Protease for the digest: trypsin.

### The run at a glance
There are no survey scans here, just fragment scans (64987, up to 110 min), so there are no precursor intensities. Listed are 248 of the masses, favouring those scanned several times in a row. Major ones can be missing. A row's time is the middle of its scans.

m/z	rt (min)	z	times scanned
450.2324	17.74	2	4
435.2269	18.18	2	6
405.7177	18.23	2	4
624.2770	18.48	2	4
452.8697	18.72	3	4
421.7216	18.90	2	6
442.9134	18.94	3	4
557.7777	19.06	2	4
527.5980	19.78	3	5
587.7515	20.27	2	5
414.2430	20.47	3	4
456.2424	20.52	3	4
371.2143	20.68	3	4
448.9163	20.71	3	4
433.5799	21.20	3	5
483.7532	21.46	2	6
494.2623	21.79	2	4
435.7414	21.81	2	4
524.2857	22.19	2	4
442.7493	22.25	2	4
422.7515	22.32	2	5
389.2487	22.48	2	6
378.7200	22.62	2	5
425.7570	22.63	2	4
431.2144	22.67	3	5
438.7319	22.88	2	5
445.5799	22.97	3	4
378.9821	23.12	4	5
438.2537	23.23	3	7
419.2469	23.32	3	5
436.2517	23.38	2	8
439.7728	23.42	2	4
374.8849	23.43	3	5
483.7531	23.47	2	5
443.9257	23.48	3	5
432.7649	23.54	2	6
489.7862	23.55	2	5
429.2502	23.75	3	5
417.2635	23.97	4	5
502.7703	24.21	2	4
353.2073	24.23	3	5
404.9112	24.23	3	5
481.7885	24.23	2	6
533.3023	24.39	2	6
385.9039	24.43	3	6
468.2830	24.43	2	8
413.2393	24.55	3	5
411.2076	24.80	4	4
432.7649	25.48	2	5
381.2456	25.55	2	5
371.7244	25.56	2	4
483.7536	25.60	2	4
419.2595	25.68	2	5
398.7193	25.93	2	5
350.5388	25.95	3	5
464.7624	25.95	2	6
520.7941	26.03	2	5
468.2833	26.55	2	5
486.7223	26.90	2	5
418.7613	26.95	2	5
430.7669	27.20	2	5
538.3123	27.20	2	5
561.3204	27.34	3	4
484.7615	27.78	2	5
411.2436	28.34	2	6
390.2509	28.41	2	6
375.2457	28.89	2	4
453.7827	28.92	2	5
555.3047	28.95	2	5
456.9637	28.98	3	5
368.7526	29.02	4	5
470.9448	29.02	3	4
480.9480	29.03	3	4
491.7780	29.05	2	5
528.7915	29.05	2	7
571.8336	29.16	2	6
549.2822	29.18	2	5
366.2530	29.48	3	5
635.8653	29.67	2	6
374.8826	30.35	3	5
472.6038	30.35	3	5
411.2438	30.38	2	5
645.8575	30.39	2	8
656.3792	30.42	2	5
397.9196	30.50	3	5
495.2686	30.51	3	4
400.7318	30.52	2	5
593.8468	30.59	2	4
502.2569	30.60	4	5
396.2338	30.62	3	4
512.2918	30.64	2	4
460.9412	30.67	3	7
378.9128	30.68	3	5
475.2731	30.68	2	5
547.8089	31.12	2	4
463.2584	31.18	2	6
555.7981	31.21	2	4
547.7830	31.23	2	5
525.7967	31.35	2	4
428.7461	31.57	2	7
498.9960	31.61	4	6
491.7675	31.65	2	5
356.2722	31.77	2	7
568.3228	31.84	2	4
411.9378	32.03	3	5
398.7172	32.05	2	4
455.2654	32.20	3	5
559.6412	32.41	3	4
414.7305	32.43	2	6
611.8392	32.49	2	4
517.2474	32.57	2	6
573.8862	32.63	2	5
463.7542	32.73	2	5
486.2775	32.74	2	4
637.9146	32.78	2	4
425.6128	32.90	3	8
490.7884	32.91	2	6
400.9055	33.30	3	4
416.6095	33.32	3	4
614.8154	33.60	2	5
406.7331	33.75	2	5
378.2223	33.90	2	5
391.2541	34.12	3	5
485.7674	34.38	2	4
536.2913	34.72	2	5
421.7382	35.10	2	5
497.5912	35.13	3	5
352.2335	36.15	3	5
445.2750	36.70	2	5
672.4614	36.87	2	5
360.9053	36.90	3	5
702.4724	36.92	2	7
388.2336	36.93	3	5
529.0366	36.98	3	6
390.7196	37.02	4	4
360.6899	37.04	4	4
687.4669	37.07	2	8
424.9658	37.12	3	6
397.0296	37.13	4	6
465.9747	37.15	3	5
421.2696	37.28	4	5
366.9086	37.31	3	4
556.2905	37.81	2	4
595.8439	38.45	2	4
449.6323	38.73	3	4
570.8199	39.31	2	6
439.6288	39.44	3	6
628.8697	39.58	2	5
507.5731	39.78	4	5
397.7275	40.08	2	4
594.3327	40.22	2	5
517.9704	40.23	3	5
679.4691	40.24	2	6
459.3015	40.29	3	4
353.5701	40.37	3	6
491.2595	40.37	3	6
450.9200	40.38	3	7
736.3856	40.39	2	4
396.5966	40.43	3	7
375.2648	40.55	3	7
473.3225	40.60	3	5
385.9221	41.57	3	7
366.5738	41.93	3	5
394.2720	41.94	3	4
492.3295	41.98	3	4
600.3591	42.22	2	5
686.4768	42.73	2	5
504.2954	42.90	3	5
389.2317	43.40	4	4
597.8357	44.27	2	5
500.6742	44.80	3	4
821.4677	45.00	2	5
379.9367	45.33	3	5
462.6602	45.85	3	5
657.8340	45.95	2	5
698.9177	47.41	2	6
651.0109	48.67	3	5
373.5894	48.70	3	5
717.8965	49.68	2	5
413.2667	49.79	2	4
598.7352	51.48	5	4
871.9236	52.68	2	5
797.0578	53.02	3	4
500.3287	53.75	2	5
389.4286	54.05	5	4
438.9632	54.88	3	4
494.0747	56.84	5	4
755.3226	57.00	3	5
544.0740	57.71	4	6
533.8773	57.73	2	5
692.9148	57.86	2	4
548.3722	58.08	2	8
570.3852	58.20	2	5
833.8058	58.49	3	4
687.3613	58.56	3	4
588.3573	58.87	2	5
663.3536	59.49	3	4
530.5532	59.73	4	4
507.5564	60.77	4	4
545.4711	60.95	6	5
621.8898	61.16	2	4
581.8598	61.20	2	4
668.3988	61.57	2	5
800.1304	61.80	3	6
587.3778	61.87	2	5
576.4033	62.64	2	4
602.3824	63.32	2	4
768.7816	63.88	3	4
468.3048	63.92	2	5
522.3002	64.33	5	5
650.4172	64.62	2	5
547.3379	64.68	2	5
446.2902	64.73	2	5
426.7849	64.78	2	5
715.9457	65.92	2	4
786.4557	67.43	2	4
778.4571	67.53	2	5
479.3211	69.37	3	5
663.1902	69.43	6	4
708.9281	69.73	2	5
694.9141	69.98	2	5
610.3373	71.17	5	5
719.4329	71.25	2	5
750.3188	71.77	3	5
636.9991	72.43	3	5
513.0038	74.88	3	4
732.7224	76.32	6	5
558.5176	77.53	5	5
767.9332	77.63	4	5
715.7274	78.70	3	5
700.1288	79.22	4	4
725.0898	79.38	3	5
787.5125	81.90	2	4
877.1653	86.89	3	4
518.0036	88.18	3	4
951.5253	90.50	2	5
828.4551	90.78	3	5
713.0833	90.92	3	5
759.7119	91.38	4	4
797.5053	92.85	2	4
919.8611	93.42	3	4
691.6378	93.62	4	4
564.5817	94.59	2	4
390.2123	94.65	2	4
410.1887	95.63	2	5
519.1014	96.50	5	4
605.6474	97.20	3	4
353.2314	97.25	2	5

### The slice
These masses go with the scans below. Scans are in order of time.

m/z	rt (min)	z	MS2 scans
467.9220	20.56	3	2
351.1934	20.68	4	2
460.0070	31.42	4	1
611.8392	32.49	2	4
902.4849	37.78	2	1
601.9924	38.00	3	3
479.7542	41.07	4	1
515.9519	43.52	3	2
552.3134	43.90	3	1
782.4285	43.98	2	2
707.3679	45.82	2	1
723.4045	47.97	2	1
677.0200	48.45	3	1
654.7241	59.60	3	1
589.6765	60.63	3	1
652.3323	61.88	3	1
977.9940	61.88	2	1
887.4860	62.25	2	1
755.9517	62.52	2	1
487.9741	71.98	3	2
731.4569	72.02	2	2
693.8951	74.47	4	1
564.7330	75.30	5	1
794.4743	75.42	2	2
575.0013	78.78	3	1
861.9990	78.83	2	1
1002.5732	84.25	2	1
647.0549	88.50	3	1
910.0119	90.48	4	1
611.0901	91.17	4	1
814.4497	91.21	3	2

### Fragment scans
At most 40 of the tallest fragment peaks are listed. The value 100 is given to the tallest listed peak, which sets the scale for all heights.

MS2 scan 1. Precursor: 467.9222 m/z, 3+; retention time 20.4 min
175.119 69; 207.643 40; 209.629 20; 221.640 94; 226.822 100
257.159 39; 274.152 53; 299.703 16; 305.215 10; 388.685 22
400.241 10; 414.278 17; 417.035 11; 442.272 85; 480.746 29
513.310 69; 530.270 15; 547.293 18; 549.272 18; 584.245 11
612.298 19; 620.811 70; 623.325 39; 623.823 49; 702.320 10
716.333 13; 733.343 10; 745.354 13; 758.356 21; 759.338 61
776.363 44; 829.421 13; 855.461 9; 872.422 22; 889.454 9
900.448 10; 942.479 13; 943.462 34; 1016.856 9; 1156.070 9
Fragment assignments:
mz,ion
175.119,y(1) +R
209.629,y(3)^2 +SR
547.293,y(4) +E
274.152,y(4)^2
776.363,y(7) +GGD
388.685,y(7)^2
889.454,y(8) +I
480.746,y(9)^2 +A
442.272,b(1) +[+304.2071]-H
221.640,b(1)^2
513.310,b(2) +A
257.159,b(2)^2
855.461,b(6)
400.241,y(3)-H2O
530.270,y(4)-NH3
702.320,y(6)-NH3
758.356,y(7)-H2O
759.338,y(7)-NH3
872.422,y(8)-NH3
942.479,y(9)-H2O
943.462,y(9)-NH3
414.278,a(1)
305.215,intact tag
Best hit: [+304.2071]-HAIGGDESRR - 99%

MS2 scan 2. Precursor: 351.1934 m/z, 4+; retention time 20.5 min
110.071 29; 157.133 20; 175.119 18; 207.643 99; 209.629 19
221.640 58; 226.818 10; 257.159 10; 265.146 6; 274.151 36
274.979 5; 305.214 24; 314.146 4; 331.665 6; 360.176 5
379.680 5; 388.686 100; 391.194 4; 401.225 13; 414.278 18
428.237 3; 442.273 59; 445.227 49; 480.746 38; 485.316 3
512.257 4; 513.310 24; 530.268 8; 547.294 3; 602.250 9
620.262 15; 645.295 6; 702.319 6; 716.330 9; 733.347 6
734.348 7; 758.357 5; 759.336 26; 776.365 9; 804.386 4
Same neutral mass as scan 1, at another charge and at about the same time. Shared peaks include scan 1's b(2)^2, y(1), y(3)^2, y(4), y(4)^2, y(7), y(7)^2 and y(9)^2.
Fragment assignments:
mz,ion
175.119,y(1) +R
209.629,y(3)^2 +SR
547.294,y(4) +E
274.151,y(4)^2
331.665,y(5)^2 +D
360.176,y(6)^2 +G
776.365,y(7) +G
388.686,y(7)^2
445.227,y(8)^2 +I
480.746,y(9)^2 +A
442.273,b(1) +[+304.2071]-H
221.640,b(1)^2
513.310,b(2) +A
257.159,b(2)^2
428.237,b(6)^2
401.225,y(3)-NH3
530.268,y(4)-NH3
265.146,y(4)-H2O^2
645.295,y(5)-NH3
702.319,y(6)-NH3
758.357,y(7)-H2O
759.336,y(7)-NH3
379.680,y(7)-H2O^2
414.278,a(1)
485.316,a(2)
110.071,immonium H
305.214,intact tag
Best hit: [+304.2071]-HAIGGDESRR - 99%

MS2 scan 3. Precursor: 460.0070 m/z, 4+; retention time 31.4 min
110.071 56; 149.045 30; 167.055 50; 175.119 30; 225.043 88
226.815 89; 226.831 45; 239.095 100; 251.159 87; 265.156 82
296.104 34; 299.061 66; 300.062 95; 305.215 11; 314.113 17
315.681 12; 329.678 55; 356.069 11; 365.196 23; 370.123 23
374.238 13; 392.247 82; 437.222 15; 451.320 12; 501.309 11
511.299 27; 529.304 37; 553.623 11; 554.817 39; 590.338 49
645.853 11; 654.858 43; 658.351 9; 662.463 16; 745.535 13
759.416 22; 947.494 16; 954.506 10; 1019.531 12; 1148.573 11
Fragment assignments:
mz,ion
175.119,y(1) +R
511.299,y(6)^2
554.817,y(7)^2 +S
590.338,y(8)^2 +A
654.858,y(9)^2 +E
392.247,b(1) +[+304.2071]-S
529.304,b(2) +H
265.156,b(2)^2
658.351,b(3) +E
329.678,b(3)^2
365.196,b(4)^2 +A
437.222,b(6)^2 +SG
645.853,y(9)-H2O^2
501.309,a(2)
110.071,immonium H
305.215,intact tag
Best hit: [+304.2071]-SHEASGLK[+304.2071]EDR - 99%

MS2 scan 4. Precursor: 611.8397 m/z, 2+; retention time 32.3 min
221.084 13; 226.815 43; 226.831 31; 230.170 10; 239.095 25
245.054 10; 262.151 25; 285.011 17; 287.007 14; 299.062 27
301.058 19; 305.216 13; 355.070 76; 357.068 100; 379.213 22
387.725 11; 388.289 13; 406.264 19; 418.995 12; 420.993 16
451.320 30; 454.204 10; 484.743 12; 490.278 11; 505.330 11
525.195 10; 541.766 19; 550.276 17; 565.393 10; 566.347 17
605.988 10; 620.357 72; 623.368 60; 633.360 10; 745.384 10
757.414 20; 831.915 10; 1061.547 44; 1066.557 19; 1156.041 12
Fragment assignments: nothing assigned
Best hit: unidentified

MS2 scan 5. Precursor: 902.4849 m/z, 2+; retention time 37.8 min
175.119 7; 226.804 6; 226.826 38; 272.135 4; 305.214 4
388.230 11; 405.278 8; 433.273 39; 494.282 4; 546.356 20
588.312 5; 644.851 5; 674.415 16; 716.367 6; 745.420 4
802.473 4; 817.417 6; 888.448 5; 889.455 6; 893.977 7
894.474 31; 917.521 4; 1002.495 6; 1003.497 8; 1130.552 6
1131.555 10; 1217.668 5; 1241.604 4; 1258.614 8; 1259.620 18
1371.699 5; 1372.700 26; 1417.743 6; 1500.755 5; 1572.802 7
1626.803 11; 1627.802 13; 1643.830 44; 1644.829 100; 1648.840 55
Fragment assignments:
mz,ion
175.119,y(1) +R
388.230,y(3) +VN
588.312,y(5) +AE
716.367,y(6) +Q
817.417,y(7) +T
888.448,y(8) +A
1002.495,y(9) +N
1130.552,y(10) +Q
1258.614,y(11) +Q
1371.699,y(12) +L
433.273,b(1) +[+304.2071]-Q
546.356,b(2) +L
674.415,b(3) +Q
802.473,b(4) +Q
272.135,y(2)-NH3
405.278,a(1)
893.977,precursor-NH3^2
305.214,intact tag
889.455,y(8) 13C
Best hit: [+304.2071]-QLQQNATQAEVNR - 99%

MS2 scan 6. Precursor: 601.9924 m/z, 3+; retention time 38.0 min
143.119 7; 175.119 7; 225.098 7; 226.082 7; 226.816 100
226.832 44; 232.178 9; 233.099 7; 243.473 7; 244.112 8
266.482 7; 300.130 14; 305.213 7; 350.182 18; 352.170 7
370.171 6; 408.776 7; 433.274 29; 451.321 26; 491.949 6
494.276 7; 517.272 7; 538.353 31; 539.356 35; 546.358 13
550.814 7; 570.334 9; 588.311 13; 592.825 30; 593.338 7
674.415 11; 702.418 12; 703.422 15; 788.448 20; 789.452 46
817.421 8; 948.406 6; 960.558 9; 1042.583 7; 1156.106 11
Same neutral mass as scan 5, at another charge and at about the same time. Shared peaks include that scan's b(1), b(2), b(3), y(1), y(5) and y(7).
Fragment assignments:
mz,ion
175.119,y(1) +R
517.272,y(4) +EVN
588.311,y(5) +A
817.421,y(7) +TQ
433.274,b(1) +[+304.2071]-Q
546.358,b(2) +L
674.415,b(3) +Q
305.213,intact tag
Best hit: [+304.2071]-QLQQNATQAEVNR - 90%

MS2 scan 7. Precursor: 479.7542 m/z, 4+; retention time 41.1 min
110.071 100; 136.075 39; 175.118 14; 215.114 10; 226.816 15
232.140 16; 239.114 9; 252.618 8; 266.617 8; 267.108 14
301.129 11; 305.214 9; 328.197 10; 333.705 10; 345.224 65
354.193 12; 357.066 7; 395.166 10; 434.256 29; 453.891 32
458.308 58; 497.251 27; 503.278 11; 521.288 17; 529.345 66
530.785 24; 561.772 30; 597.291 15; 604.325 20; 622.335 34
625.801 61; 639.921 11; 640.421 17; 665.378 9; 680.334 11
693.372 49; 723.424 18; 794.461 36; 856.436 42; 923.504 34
Fragment assignments:
mz,ion
175.118,y(1) +R
232.140,y(2) +G
345.224,y(3) +I
458.308,y(4) +I
529.345,y(5) +A
333.705,y(6)^2 +H
723.424,y(7) +G
794.461,y(8) +A
923.504,y(9) +E
530.785,y(10)^2 +H
354.193,y(10)^3
434.256,b(1) +[+304.2071]-E
521.288,b(2) +S
622.335,b(3) +T
693.372,b(4) +A
856.436,b(5) +Y
497.251,b(6)^2 +H
561.772,b(7)^2 +E
597.291,b(8)^2 +A
625.801,b(9)^2 +G
215.114,y(2)-NH3
328.197,y(3)-NH3
503.278,b(2)-H2O
604.325,b(3)-H2O
665.378,a(4)
239.114,int HE-CO
267.108,int HE
301.129,int YH
395.166,int HEAG
110.071,immonium H
136.075,immonium Y
305.214,intact tag
Best hit: [+304.2071]-ESTAYHEAGHAIIGR - 99%

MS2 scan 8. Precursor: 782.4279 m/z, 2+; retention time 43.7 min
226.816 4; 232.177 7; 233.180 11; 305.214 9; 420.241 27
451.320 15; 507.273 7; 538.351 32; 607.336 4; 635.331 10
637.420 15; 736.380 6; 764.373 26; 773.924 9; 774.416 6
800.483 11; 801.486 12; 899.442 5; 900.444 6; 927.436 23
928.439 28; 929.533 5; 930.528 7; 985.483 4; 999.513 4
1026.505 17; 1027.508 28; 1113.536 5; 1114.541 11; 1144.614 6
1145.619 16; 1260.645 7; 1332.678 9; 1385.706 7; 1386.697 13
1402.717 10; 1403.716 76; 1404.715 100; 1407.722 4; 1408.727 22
Fragment assignments:
mz,ion
451.320,y(1) +K[+304.2071]
538.351,y(2) +S
637.420,y(3) +V
800.483,y(4) +Y
929.533,y(5) +E
1144.614,y(7) +SQ
420.241,b(1) +[+304.2071]-D
507.273,b(2) +S
635.331,b(3) +Q
764.373,b(4) +E
927.436,b(5) +Y
1026.505,b(6) +V
1113.536,b(7) +S
607.336,a(3)
736.380,a(4)
899.442,a(5)
305.214,intact tag
Best hit: [+304.2071]-DSQEYVSK[+304.2071] - 99%

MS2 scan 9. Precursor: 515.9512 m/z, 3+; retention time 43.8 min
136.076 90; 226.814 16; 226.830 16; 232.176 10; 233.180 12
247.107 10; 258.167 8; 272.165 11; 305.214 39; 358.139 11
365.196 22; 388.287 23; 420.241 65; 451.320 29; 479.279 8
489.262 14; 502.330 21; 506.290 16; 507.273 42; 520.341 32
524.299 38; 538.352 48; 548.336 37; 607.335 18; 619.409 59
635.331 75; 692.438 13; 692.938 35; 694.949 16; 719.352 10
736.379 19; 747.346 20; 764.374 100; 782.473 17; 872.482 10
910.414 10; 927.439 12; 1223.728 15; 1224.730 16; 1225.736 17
Against scan 8, the neutral mass is about 18.01 Da lighter. Shared peaks include that scan's b(1), b(2), b(3), b(4), b(5) and y(1). Moved by the same mass: that scan's y(2) to 520.341, y(3) to 619.409, y(4) to 782.473.
Fragment assignments:
mz,ion
451.320,y(1) +K[+304.2071]
520.341,y(2) +S[-18.0106]
619.409,y(3) +V
782.473,y(4) +Y
420.241,b(1) +[+304.2071]-D
507.273,b(2) +S
635.331,b(3) +Q
764.374,b(4) +E
927.439,b(5) +Y
502.330,y(2)-H2O
489.262,b(2)-H2O
747.346,b(4)-NH3
910.414,b(5)-NH3
479.279,a(2)
607.335,a(3)
736.379,a(4)
136.076,immonium Y
305.214,intact tag
Best hit: [+304.2071]-DSQEYVS[-18.0106]K[+304.2071] - 80%; alternatively other - 20%

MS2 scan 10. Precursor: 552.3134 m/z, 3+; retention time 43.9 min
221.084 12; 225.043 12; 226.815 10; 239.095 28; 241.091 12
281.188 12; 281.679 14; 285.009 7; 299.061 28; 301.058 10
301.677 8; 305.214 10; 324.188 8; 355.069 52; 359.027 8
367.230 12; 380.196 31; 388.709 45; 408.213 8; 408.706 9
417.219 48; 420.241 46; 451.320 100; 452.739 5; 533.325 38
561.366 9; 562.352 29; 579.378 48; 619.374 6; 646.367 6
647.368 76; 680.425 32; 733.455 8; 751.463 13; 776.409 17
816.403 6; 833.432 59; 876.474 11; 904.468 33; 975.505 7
Fragment assignments:
mz,ion
451.320,y(1) +K[+304.2071]
579.378,y(2) +Q
680.425,y(3) +T
751.463,y(4) +A
420.241,b(1) +[+304.2071]-D
533.325,b(2) +L
647.368,b(3) +N
776.409,b(4) +E
833.432,b(5) +G
904.468,b(6) +A
975.505,b(7) +A
561.366,y(2)-H2O
562.352,y(2)-NH3
281.679,y(2)-NH3^2
733.455,y(4)-H2O
367.230,y(4)-H2O^2
816.403,b(5)-NH3
619.374,a(3)
876.474,a(6)
305.214,intact tag
Best hit: [+304.2071]-DLNEGAATQK[+304.2071] - 99%

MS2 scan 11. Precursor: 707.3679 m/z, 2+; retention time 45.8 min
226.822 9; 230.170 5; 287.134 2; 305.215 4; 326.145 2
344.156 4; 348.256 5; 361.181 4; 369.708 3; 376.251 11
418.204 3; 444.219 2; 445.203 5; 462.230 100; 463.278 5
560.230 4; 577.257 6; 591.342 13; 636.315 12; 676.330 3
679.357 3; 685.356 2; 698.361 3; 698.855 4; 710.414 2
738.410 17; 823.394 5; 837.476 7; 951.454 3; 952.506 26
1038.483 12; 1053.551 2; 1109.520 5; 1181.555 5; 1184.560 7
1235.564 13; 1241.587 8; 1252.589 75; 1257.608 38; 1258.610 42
Fragment assignments:
mz,ion
361.181,y(3) +GER
462.230,y(4) +T
577.257,y(5) +D
676.330,y(6) +V
823.394,y(7) +F
951.454,y(8) +Q
1038.483,y(9) +S
376.251,b(1) +[+304.2071]-A
463.278,b(2) +S
591.342,b(3) +Q
738.410,b(4) +F
837.476,b(5) +V
952.506,b(6) +D
1053.551,b(7) +T
287.134,y(2)-NH3
344.156,y(3)-NH3
444.219,y(4)-H2O
445.203,y(4)-NH3
560.230,y(5)-NH3
348.256,a(1)
710.414,a(4)
698.361,precursor-H2O^2
698.855,precursor-NH3^2
305.215,intact tag
Best hit: [+304.2071]-ASQFVDTGER - 99%

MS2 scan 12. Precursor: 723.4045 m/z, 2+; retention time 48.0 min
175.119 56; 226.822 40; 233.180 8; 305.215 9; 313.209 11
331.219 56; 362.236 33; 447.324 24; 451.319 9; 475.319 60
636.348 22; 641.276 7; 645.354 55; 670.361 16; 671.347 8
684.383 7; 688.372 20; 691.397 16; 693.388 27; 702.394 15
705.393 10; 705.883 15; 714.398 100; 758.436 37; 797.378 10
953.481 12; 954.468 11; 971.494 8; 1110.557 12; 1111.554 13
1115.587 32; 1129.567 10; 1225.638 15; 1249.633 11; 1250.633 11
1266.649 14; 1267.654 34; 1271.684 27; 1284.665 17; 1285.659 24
Fragment assignments:
mz,ion
175.119,y(1) +R
331.219,y(2) +R
688.372,y(5) +LED
971.494,y(8) +PAD
362.236,b(1) +[+304.2071]-G
475.319,b(2) +I
758.436,b(5) +PAD
1115.587,b(8) +LED
1271.684,b(9) +R
636.348,b(9)^2
313.209,y(2)-H2O
670.361,y(5)-H2O
671.347,y(5)-NH3
953.481,y(8)-H2O
954.468,y(8)-NH3
447.324,a(2)
714.398,precursor-H2O^2
641.276,int PADLED
305.215,intact tag
Best hit: [+304.2071]-GIPADLEDRR - 99%

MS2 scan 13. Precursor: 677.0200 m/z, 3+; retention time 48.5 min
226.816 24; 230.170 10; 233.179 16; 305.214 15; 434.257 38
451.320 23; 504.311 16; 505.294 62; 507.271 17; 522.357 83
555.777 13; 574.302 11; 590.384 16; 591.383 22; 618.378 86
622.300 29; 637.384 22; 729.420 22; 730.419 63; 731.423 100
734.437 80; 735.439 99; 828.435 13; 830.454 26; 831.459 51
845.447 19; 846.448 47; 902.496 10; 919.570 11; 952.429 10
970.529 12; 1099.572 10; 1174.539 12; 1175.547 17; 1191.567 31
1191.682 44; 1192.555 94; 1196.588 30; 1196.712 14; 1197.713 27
Fragment assignments:
mz,ion
504.311,b(2) +[+304.2071]-QA
729.420,b(4) +PQ
555.777,b(7)^2 +HED
828.435,b(12)^2
830.454,y(7)-H2O
970.529,y(9)-CH4SO
1099.572,y(10)-CH4SO
305.214,intact tag
Best hit: [+304.2071]-QAPQHEDALM[+15.9949]TLAQR - 90%

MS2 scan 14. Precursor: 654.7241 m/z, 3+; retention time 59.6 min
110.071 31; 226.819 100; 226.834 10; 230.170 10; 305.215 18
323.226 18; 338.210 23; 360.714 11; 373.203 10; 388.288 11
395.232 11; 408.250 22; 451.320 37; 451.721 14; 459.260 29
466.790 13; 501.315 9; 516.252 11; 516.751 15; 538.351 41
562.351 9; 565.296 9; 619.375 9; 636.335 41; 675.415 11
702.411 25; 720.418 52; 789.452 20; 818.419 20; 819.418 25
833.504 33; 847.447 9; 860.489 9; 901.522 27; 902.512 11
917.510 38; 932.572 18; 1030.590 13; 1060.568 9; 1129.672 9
Fragment assignments:
mz,ion
451.320,y(1) +K[+304.2071]
538.351,y(2) +S
675.415,y(3) +H
338.210,y(3)^2
789.452,y(5) +GG
395.232,y(5)^2
860.489,y(6) +A
917.510,y(7) +G
459.260,y(7)^2
1030.590,y(8) +L
1129.672,y(9) +V
562.351,b(3) +[+304.2071]-SVA
619.375,b(4) +G
720.418,b(5) +T
833.504,b(6) +I
932.572,b(7) +V
702.411,b(5)-H2O
110.071,immonium H
305.215,intact tag
Best hit: [+304.2071]-SVAGTIVLGAGGHSK[+304.2071] - 99%

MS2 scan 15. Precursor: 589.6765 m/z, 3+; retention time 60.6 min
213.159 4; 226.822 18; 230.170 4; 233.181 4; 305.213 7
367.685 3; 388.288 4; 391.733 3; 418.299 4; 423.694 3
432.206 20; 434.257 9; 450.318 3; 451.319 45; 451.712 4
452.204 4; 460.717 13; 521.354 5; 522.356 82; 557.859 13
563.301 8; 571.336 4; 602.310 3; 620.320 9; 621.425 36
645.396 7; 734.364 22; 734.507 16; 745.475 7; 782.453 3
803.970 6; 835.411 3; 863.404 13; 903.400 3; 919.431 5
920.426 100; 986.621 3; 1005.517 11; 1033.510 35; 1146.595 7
Fragment assignments:
mz,ion
451.319,y(1) +K[+304.2071]
522.356,y(2) +A
621.425,y(3) +V
734.507,y(4) +L
434.257,b(1) +[+304.2071]-E
563.301,b(2) +E
620.320,b(3) +G
734.364,b(4) +N
863.404,b(5) +E
920.426,b(6) +G
1033.510,b(7) +I
1146.595,b(8) +L
602.310,b(3)-H2O
903.400,b(6)-NH3
835.411,a(5)
1005.517,a(7)
213.159,int LV
305.213,intact tag
Best hit: [+304.2071]-EEGNEGILVAK[+304.2071] - 99%
Another precursor seems to contribute: [+304.2071]-LLVDIQHGHK[+304.2071], charge 3, m/z 590.03; its peaks: y(3) 645.396, b(4) 745.475, y(4) 782.453, b(6) 986.621

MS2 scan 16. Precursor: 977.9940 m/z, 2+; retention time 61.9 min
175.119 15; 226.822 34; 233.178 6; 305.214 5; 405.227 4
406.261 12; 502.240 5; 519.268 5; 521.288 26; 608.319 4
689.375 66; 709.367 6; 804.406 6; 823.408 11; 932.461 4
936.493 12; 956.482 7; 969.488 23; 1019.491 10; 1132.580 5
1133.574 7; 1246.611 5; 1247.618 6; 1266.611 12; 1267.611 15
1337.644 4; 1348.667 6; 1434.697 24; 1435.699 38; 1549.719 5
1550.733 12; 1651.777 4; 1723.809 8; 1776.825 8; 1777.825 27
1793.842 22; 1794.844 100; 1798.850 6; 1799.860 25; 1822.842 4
Fragment assignments:
mz,ion
175.119,y(1) +R
405.227,y(3) +MV
519.268,y(4) +N
689.375,y(6) +AV
804.406,y(7) +D
932.461,y(8) +Q
1019.491,y(9) +S
1132.580,y(10) +L
1246.611,y(11) +N
1434.697,y(13) +ST
1549.719,y(14) +D
406.261,b(1) +[+304.2071]-T
521.288,b(2) +D
608.319,b(3) +S
709.367,b(4) +T
823.408,b(5) +N
936.493,b(6) +L
1266.611,b(9) +SQD
1337.644,b(10) +A
502.240,y(4)-NH3
1133.574,b(8)-H2O
969.488,precursor-NH3^2
305.214,intact tag
1247.618,y(11) 13C
1267.611,b(9) 13C
1435.699,y(13) 13C
Best hit: [+304.2071]-TDSTNLSQDAVNMVR - 99%

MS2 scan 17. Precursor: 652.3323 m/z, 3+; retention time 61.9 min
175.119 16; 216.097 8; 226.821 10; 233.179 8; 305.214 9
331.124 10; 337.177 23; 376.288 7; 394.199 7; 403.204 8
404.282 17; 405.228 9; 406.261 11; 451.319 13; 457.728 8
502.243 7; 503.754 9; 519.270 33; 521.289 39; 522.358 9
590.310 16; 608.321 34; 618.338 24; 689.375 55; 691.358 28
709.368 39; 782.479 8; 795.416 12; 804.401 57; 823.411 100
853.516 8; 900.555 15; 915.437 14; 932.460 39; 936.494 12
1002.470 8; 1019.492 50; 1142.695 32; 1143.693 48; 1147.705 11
The same neutral mass as scan 16, at another charge and at about the same time. The peaks in common include that scan's b(6), y(1), y(3), y(4), y(6), y(7), y(8) and y(9).
Fragment assignments:
mz,ion
175.119,y(1) +R
405.228,y(3) +MV
519.270,y(4) +N
618.338,y(5) +V
689.375,y(6) +A
804.401,y(7) +D
932.460,y(8) +Q
1019.492,y(9) +S
406.261,b(1) +[+304.2071]-T
521.289,b(2) +D
608.321,b(3) +S
709.368,b(4) +T
823.411,b(5) +N
936.494,b(6) +L
502.243,y(4)-NH3
915.437,y(8)-NH3
457.728,y(8)-H2O^2
1002.470,y(9)-NH3
590.310,b(3)-H2O
691.358,b(4)-H2O
795.416,a(5)
216.097,int TN
331.124,int SQD
305.214,intact tag
Best hit: [+304.2071]-TDSTNLSQDAVNMVR - 99%

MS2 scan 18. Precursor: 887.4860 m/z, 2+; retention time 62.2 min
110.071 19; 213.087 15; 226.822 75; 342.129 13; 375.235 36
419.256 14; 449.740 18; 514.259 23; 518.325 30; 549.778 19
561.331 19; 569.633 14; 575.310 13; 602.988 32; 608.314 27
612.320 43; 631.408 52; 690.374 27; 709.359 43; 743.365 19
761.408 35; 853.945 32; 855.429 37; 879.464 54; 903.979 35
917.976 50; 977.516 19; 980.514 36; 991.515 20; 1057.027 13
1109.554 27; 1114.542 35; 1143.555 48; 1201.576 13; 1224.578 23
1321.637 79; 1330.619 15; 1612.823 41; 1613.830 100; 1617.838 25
Fragment assignments:
mz,ion
375.235,y(3) +TVR
1143.555,y(10)
419.256,b(2) +[+304.2071]-GG
518.325,b(3) +V
631.408,b(4) +L
Best hit: [+304.2071]-GGVLPGEQEIDTVR - 90%
Another precursor seems to contribute: [+304.2071]-GAQEAHEAIRPAGNQFMDPDETGLTGTQFR, charge 4, m/z 887.93; its peaks: b(3) 561.331, y(5) 608.314, b(4) 690.374, y(6) 709.359, b(5) 761.408, y(8) 879.464, y(9) 980.514, y(10) 1109.554, y(11) 1224.578, y(12) 1321.637

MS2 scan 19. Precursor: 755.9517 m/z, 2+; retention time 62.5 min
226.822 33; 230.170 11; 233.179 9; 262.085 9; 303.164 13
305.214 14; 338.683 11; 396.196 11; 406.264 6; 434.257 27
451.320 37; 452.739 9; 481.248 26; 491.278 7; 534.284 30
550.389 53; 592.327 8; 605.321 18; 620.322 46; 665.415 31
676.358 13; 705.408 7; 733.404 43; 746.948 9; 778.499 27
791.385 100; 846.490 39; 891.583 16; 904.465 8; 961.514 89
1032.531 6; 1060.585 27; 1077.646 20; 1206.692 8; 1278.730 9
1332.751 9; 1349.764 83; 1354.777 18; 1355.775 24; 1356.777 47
Fragment assignments:
mz,ion
451.320,y(1) +K[+304.2071]
550.389,y(2) +V
665.415,y(3) +D
778.499,y(4) +I
891.583,y(5) +I
1077.646,y(7) +GE
434.257,b(1) +[+304.2071]-E
491.278,b(2) +G
620.322,b(3) +E
733.404,b(4) +I
846.490,b(5) +I
961.514,b(6) +D
1060.585,b(7) +V
406.264,a(1)
592.327,a(3)
705.408,a(4)
746.948,precursor-H2O^2
305.214,intact tag
Best hit: [+304.2071]-EGEIIDVK[+304.2071] - 99%
Another precursor seems to contribute: [+304.2071]-NDAADLGAAGGM[+15.9949]GGMGGMGGM[+15.9949]M, charge 3, m/z 755.65; its peaks: b(2) 534.284, b(3) 605.321, b(4) 676.358, b(5) 791.385, b(6) 904.465, b(8) 1032.531

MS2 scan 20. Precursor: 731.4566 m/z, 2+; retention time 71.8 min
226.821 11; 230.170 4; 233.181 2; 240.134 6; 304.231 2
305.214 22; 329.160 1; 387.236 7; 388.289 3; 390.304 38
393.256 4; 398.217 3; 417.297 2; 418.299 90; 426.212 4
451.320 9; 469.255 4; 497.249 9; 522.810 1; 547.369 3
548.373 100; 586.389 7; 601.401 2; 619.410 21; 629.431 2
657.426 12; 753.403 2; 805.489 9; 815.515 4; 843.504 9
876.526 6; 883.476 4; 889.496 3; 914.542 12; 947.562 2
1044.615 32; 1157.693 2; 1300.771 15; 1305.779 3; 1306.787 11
Fragment assignments:
mz,ion
451.320,y(1) +K[+304.2071]
548.373,y(2) +P
619.410,y(3) +A
805.489,y(4) +W
876.526,y(5) +A
947.562,y(6) +A
1044.615,y(7) +P
522.810,y(7)^2
418.299,b(1) +[+304.2071]-I
586.389,b(3) +PA
657.426,b(4) +A
843.504,b(5) +W
914.542,b(6) +A
601.401,y(3)-H2O
390.304,a(1)
629.431,a(4)
815.515,a(5)
240.134,int PAA
329.160,int AAW
426.212,int PAAW
497.249,int PAAWA
305.214,intact tag
Best hit: [+304.2071]-IPAAWAPK[+304.2071] - 99%

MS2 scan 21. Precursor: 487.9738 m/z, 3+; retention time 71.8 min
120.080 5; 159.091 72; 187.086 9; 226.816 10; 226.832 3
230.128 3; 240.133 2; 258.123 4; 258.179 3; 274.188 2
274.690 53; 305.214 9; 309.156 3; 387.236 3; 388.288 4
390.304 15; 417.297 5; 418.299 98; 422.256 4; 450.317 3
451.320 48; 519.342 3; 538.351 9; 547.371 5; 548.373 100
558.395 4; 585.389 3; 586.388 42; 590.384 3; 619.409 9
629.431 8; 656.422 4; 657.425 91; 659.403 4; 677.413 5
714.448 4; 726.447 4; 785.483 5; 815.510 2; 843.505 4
Same neutral mass as scan 20, in a different charge state and at about the same time. The peaks in common include scan 20's b(1), b(3), b(4), b(5), y(1), y(2) and y(3).
Fragment assignments:
mz,ion
451.320,y(1) +K[+304.2071]
548.373,y(2) +P
274.690,y(2)^2
619.409,y(3) +A
418.299,b(1) +[+304.2071]-I
586.388,b(3) +PA
657.425,b(4) +A
843.505,b(5) +W
390.304,a(1)
558.395,a(3)
629.431,a(4)
815.510,a(5)
230.128,int AW-CO
240.133,int PAA
258.123,int AW
159.091,immonium W
305.214,intact tag
Best hit: [+304.2071]-IPAAWAPK[+304.2071] - 99%

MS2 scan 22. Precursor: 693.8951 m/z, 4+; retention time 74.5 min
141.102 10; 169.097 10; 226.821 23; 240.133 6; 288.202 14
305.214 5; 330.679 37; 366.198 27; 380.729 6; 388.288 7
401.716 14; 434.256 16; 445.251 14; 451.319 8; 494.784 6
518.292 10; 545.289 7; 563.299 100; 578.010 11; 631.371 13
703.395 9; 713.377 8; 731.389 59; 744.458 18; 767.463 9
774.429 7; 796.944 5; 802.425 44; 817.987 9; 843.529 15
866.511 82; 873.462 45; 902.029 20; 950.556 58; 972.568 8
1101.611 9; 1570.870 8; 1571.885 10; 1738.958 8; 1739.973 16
Fragment assignments:
mz,ion
288.202,y(2) +IR
518.292,y(4) +TE
631.371,y(5) +L
744.458,y(6) +L
843.529,y(7) +V
972.568,y(8) +E
1101.611,y(9) +E
767.463,y(10)^2 +K[+304.2071]
817.987,y(11)^2 +T
866.511,y(12)^2 +P
578.010,y(12)^3
902.029,y(13)^2 +A
950.556,y(14)^2 +P
434.256,b(1) +[+304.2071]-E
563.299,b(2) +E
731.389,b(4) +PA
802.425,b(5) +A
873.462,b(6) +A
545.289,b(2)-H2O
713.377,b(4)-H2O
703.395,a(4)
774.429,a(5)
141.102,int PA-CO
169.097,int PA
240.133,int PAA
305.214,intact tag
Best hit: [+304.2071]-EEPAAAPAPTK[+304.2071]EEVLLTEIR - 99%

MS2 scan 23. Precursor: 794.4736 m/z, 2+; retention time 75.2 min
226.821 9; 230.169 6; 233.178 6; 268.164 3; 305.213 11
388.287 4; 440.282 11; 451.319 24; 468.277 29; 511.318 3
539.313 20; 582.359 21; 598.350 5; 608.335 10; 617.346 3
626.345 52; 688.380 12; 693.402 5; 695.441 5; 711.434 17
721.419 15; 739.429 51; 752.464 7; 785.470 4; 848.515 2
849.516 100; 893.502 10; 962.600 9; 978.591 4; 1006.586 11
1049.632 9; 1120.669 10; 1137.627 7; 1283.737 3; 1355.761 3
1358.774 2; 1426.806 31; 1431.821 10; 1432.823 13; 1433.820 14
Fragment assignments:
mz,ion
451.319,y(1) +K[+304.2071]
582.359,y(2) +M
695.441,y(3) +I
752.464,y(4) +G
849.516,y(5) +P
962.600,y(6) +L
1049.632,y(7) +S
1120.669,y(8) +A
468.277,b(1) +[+304.2071]-Y
539.313,b(2) +A
626.345,b(3) +S
739.429,b(4) +L
893.502,b(6) +PG
1006.586,b(7) +I
1137.627,b(8) +M
608.335,b(3)-H2O
721.419,b(4)-H2O
440.282,a(1)
511.318,a(2)
598.350,a(3)
711.434,a(4)
978.591,a(7)
785.470,precursor-H2O^2
268.164,int LPG
305.213,intact tag
Best hit: [+304.2071]-YASLPGIMK[+304.2071] - 99%

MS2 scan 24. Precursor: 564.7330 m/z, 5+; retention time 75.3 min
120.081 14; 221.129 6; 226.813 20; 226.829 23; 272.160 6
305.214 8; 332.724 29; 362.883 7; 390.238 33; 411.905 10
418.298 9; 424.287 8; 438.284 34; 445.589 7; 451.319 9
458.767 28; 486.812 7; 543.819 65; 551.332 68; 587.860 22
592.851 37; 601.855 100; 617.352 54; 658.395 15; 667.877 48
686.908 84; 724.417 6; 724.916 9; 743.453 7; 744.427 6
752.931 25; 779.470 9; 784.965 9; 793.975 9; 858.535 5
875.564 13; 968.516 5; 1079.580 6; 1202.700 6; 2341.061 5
Fragment assignments:
mz,ion
451.319,y(1) +K[+304.2071]
332.724,y(3)^2 +GR
779.470,y(4) +N[+0.9840]
390.238,y(4)^2
458.767,y(5)^2 +H
543.819,y(7)^2 +AV
362.883,y(7)^3
617.352,y(8)^2 +F
411.905,y(8)^3
667.877,y(9)^2 +T
445.589,y(9)^3
724.417,y(10)^2 +L
752.931,y(11)^2 +G
875.564,b(5)
438.284,b(5)^2
486.812,b(6)^2 +P
551.332,b(7)^2 +E
1202.700,b(8) +T
601.855,b(8)^2
658.395,b(9)^2 +I
686.908,b(10)^2 +G
743.453,b(11)^2 +L
793.975,b(12)^2 +T
858.535,b(5)-NH3
592.851,b(8)-H2O^2
784.965,b(12)-H2O^2
272.160,int TIG
120.081,immonium F
305.214,intact tag
724.916,y(10)^2 13C
Best hit: [+304.2071]-RSTILPETIGLTFAVHN[+0.9840]GRK[+304.2071] - 98%

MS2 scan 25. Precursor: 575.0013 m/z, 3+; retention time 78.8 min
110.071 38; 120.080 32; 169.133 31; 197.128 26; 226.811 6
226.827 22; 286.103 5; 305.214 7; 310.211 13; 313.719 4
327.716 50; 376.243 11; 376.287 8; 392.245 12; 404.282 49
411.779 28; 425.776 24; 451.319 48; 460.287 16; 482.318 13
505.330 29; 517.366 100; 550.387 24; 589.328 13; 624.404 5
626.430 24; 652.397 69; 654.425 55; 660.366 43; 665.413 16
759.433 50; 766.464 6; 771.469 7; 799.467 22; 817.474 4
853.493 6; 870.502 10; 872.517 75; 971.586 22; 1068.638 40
Fragment assignments:
mz,ion
451.319,y(1) +K[+304.2071]
550.387,y(2) +V
665.413,y(3) +D
766.464,y(4) +T
853.493,y(5) +S
392.245,b(1) +[+304.2071]-S
505.330,b(2) +I
652.397,b(3) +F
799.467,b(4) +F
870.502,b(5) +A
624.404,a(3)
771.469,a(4)
120.080,immonium F
305.214,intact tag
Best hit: [+304.2071]-SIFFASTDVK[+304.2071] - 99%
Another precursor seems to contribute: [+304.2071]-VLHPVLVAEALTR, charge 3, m/z 574.69; its peaks: y(4) 460.287, b(2) 517.366, y(5) 589.328, b(3) 654.425, y(6) 660.366, y(7) 759.433, y(8) 872.517, y(9) 971.586, y(10) 1068.638

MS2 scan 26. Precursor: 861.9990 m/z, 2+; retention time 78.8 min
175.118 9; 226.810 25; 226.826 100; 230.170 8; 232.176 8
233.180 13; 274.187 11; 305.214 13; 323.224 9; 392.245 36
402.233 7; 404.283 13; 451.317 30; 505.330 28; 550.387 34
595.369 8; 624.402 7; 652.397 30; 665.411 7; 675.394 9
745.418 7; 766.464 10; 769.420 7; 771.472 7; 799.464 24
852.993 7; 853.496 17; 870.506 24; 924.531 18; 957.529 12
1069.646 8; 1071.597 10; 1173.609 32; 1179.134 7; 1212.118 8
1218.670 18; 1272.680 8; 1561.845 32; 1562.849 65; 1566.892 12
Same neutral mass as scan 25, in a different charge state and at about the same time. The peaks in common include scan 25's b(3), b(4), b(5), y(1), y(2), y(3), y(4) and y(5).
Fragment assignments:
mz,ion
451.317,y(1) +K[+304.2071]
550.387,y(2) +V
665.411,y(3) +D
766.464,y(4) +T
853.496,y(5) +S
924.531,y(6) +A
1071.597,y(7) +F
1218.670,y(8) +F
392.245,b(1) +[+304.2071]-S
505.330,b(2) +I
652.397,b(3) +F
799.464,b(4) +F
870.506,b(5) +A
957.529,b(6) +S
1173.609,b(8) +TD
1272.680,b(9) +V
624.402,a(3)
771.472,a(4)
852.993,precursor-H2O^2
305.214,intact tag
Best hit: [+304.2071]-SIFFASTDVK[+304.2071] - 99%

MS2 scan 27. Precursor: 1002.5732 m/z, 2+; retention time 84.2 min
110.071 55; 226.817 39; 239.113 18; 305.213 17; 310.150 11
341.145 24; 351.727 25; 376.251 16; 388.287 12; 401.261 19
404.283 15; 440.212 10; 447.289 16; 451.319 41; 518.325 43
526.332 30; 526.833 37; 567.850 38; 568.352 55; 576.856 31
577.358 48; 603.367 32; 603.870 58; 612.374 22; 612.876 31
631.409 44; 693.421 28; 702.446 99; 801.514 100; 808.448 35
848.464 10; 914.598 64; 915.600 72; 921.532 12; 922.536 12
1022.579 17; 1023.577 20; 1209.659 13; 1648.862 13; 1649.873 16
Fragment assignments:
mz,ion
451.319,y(1) +K[+304.2071]
404.283,b(1) +[+304.2071]-V
1023.577,b(7)-H2O
305.213,intact tag
Best hit: [+304.2071]-VFNFGATGIDNIK[+304.2071] - 60%; alternatively other - 40%
Another precursor seems to contribute: [+304.2071]-AAAIAVIHTAMPAGDVWTIDQNK[+304.2071], charge 3, m/z 1001.22; its peaks: b(2) 447.289, b(3) 518.325, b(4) 631.409, y(3) 693.421, b(5) 702.446, b(6) 801.514, y(4) 808.448, b(7) 914.598, y(5) 921.532, y(6) 1022.579

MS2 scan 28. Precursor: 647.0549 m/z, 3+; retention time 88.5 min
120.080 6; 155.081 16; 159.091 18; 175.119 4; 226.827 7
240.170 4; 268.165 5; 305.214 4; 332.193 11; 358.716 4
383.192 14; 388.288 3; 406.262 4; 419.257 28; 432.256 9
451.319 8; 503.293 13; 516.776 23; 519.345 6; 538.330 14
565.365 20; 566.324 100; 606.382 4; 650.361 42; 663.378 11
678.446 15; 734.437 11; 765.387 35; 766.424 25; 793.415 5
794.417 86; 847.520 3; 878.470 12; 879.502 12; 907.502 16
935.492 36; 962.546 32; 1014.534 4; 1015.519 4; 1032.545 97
Fragment assignments:
mz,ion
451.319,y(1) +K[+304.2071]
565.365,y(2) +N
678.446,y(3) +I
406.262,b(1) +[+304.2071]-T
519.345,b(2) +L
606.382,b(3) +S
734.437,b(4) +Q
847.520,b(5) +L
962.546,b(6) +D
159.091,immonium W
305.214,intact tag
Best hit: [+304.2071]-TLSQLDWLINK[+304.2071] - 99%

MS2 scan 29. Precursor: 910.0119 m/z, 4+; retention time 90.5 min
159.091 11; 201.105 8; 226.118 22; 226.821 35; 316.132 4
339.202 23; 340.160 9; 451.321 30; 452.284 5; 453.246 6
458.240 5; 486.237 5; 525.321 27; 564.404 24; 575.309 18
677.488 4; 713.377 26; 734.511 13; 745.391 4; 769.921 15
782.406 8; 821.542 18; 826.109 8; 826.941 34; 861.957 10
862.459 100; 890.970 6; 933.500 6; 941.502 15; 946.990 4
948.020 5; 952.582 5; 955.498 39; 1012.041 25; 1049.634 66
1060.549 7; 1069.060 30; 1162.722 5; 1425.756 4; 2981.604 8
Fragment assignments:
mz,ion
451.321,y(1) +K[+304.2071]
564.404,y(2) +L
677.488,y(3) +L
734.511,y(4) +G
821.542,y(5) +S
952.582,y(6) +M
1049.634,y(7) +P
525.321,y(7)^2
1162.722,y(8) +I
1425.756,b(7)
713.377,b(7)^2
769.921,b(8)^2 +I
826.941,b(9)^2 +N
862.459,b(10)^2 +A
955.498,b(11)^2 +W
1012.041,b(12)^2 +I
1069.060,b(13)^2 +N
946.990,b(11)-NH3^2
1060.549,b(13)-NH3^2
226.118,int PQ
316.132,int PMS
339.202,int PQL
340.160,int NPQ
452.284,int PQLI
453.246,int INPQ
486.237,int PMSGL
159.091,immonium W
Best hit: [+304.2071]-NK[+304.2071]EDNSEINAWINPQLIPMSGLLK[+304.2071] - 99%

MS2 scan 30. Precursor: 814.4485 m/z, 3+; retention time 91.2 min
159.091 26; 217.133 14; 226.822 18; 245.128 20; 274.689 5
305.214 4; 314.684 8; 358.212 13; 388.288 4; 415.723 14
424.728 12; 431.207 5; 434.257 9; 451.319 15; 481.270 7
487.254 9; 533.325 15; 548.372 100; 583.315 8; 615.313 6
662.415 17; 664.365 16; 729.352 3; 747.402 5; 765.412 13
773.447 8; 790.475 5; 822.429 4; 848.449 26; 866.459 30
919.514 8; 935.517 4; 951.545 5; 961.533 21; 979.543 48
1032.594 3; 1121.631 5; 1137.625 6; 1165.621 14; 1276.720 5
Fragment assignments:
mz,ion
451.319,y(1) +K[+304.2071]
548.372,y(2) +P
274.689,y(2)^2
662.415,y(3) +N
790.475,y(4) +Q
919.514,y(5) +E
1032.594,y(6) +L
1276.720,y(8) +PF
434.257,b(1) +[+304.2071]-E
533.325,b(2) +V
664.365,b(3) +M
765.412,b(4) +T
866.459,b(5) +T
979.543,b(6) +L
1165.621,b(7) +W
773.447,y(4)-NH3
747.402,b(4)-H2O
848.449,b(5)-H2O
961.533,b(6)-H2O
951.545,a(6)
1137.625,a(7)
217.133,int PF-CO
245.128,int PF
358.212,int PFL
431.207,int WPF
487.254,int PFLE
615.313,int PFLEQ
729.352,int PFLEQN
159.091,immonium W
305.214,intact tag
Best hit: [+304.2071]-EVMTTLWPFLEQNPK[+304.2071] - 99%

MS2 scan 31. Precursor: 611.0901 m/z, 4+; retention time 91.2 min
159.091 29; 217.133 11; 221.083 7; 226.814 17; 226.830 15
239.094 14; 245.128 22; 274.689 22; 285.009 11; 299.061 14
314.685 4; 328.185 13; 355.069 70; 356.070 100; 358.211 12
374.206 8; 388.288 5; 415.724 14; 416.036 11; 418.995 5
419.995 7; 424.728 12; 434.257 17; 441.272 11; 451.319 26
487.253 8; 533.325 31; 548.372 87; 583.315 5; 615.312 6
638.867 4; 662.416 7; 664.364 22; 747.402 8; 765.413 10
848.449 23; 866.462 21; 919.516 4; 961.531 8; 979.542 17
The same neutral mass as scan 30, at another charge and at about the same time. Shared peaks include scan 30's b(4), b(5), b(6), y(1), y(2), y(2)^2, y(3) and y(5).
Fragment assignments:
mz,ion
451.319,y(1) +K[+304.2071]
548.372,y(2) +P
274.689,y(2)^2
662.416,y(3) +N
919.516,y(5) +EQ
638.867,y(8)^2 +PFL
434.257,b(1) +[+304.2071]-E
533.325,b(2) +V
664.364,b(3) +M
765.413,b(4) +T
866.462,b(5) +T
979.542,b(6) +L
747.402,b(4)-H2O
848.449,b(5)-H2O
961.531,b(6)-H2O
217.133,int PF-CO
245.128,int PF
358.211,int PFL
487.253,int PFLE
615.312,int PFLEQ
159.091,immonium W
Best hit: [+304.2071]-EVMTTLWPFLEQNPK[+304.2071] - 99%

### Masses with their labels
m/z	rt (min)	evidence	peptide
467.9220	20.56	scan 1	[+304.2071]-HAIGGDESRR
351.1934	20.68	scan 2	[+304.2071]-HAIGGDESRR
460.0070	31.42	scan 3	[+304.2071]-SHEASGLK[+304.2071]EDR
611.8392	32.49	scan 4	unlabelled
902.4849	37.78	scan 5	[+304.2071]-QLQQNATQAEVNR
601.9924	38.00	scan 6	[+304.2071]-QLQQNATQAEVNR
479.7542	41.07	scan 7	[+304.2071]-ESTAYHEAGHAIIGR
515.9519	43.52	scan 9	[+304.2071]-DSQEYVS[-18.0106]K[+304.2071] (uncertain)
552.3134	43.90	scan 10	[+304.2071]-DLNEGAATQK[+304.2071]
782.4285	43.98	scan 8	[+304.2071]-DSQEYVSK[+304.2071]
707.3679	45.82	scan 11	[+304.2071]-ASQFVDTGER
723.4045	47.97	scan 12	[+304.2071]-GIPADLEDRR
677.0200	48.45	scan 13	[+304.2071]-QAPQHEDALM[+15.9949]TLAQR
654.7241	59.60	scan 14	[+304.2071]-SVAGTIVLGAGGHSK[+304.2071]
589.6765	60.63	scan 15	[+304.2071]-EEGNEGILVAK[+304.2071]
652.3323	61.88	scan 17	[+304.2071]-TDSTNLSQDAVNMVR
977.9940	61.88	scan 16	[+304.2071]-TDSTNLSQDAVNMVR
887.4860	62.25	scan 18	[+304.2071]-GGVLPGEQEIDTVR
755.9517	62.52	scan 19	[+304.2071]-EGEIIDVK[+304.2071]
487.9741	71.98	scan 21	[+304.2071]-IPAAWAPK[+304.2071]
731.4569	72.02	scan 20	[+304.2071]-IPAAWAPK[+304.2071]
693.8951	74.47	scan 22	[+304.2071]-EEPAAAPAPTK[+304.2071]EEVLLTEIR
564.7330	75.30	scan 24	[+304.2071]-RSTILPETIGLTFAVHN[+0.9840]GRK[+304.2071]
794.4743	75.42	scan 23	[+304.2071]-YASLPGIMK[+304.2071]
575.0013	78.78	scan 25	[+304.2071]-SIFFASTDVK[+304.2071]
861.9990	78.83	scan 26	[+304.2071]-SIFFASTDVK[+304.2071]
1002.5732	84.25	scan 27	[+304.2071]-VFNFGATGIDNIK[+304.2071] (uncertain)
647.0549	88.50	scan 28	[+304.2071]-TLSQLDWLINK[+304.2071]
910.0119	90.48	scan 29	[+304.2071]-NK[+304.2071]EDNSEINAWINPQLIPMSGLLK[+304.2071]
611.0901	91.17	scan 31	[+304.2071]-EVMTTLWPFLEQNPK[+304.2071]
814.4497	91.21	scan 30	[+304.2071]-EVMTTLWPFLEQNPK[+304.2071]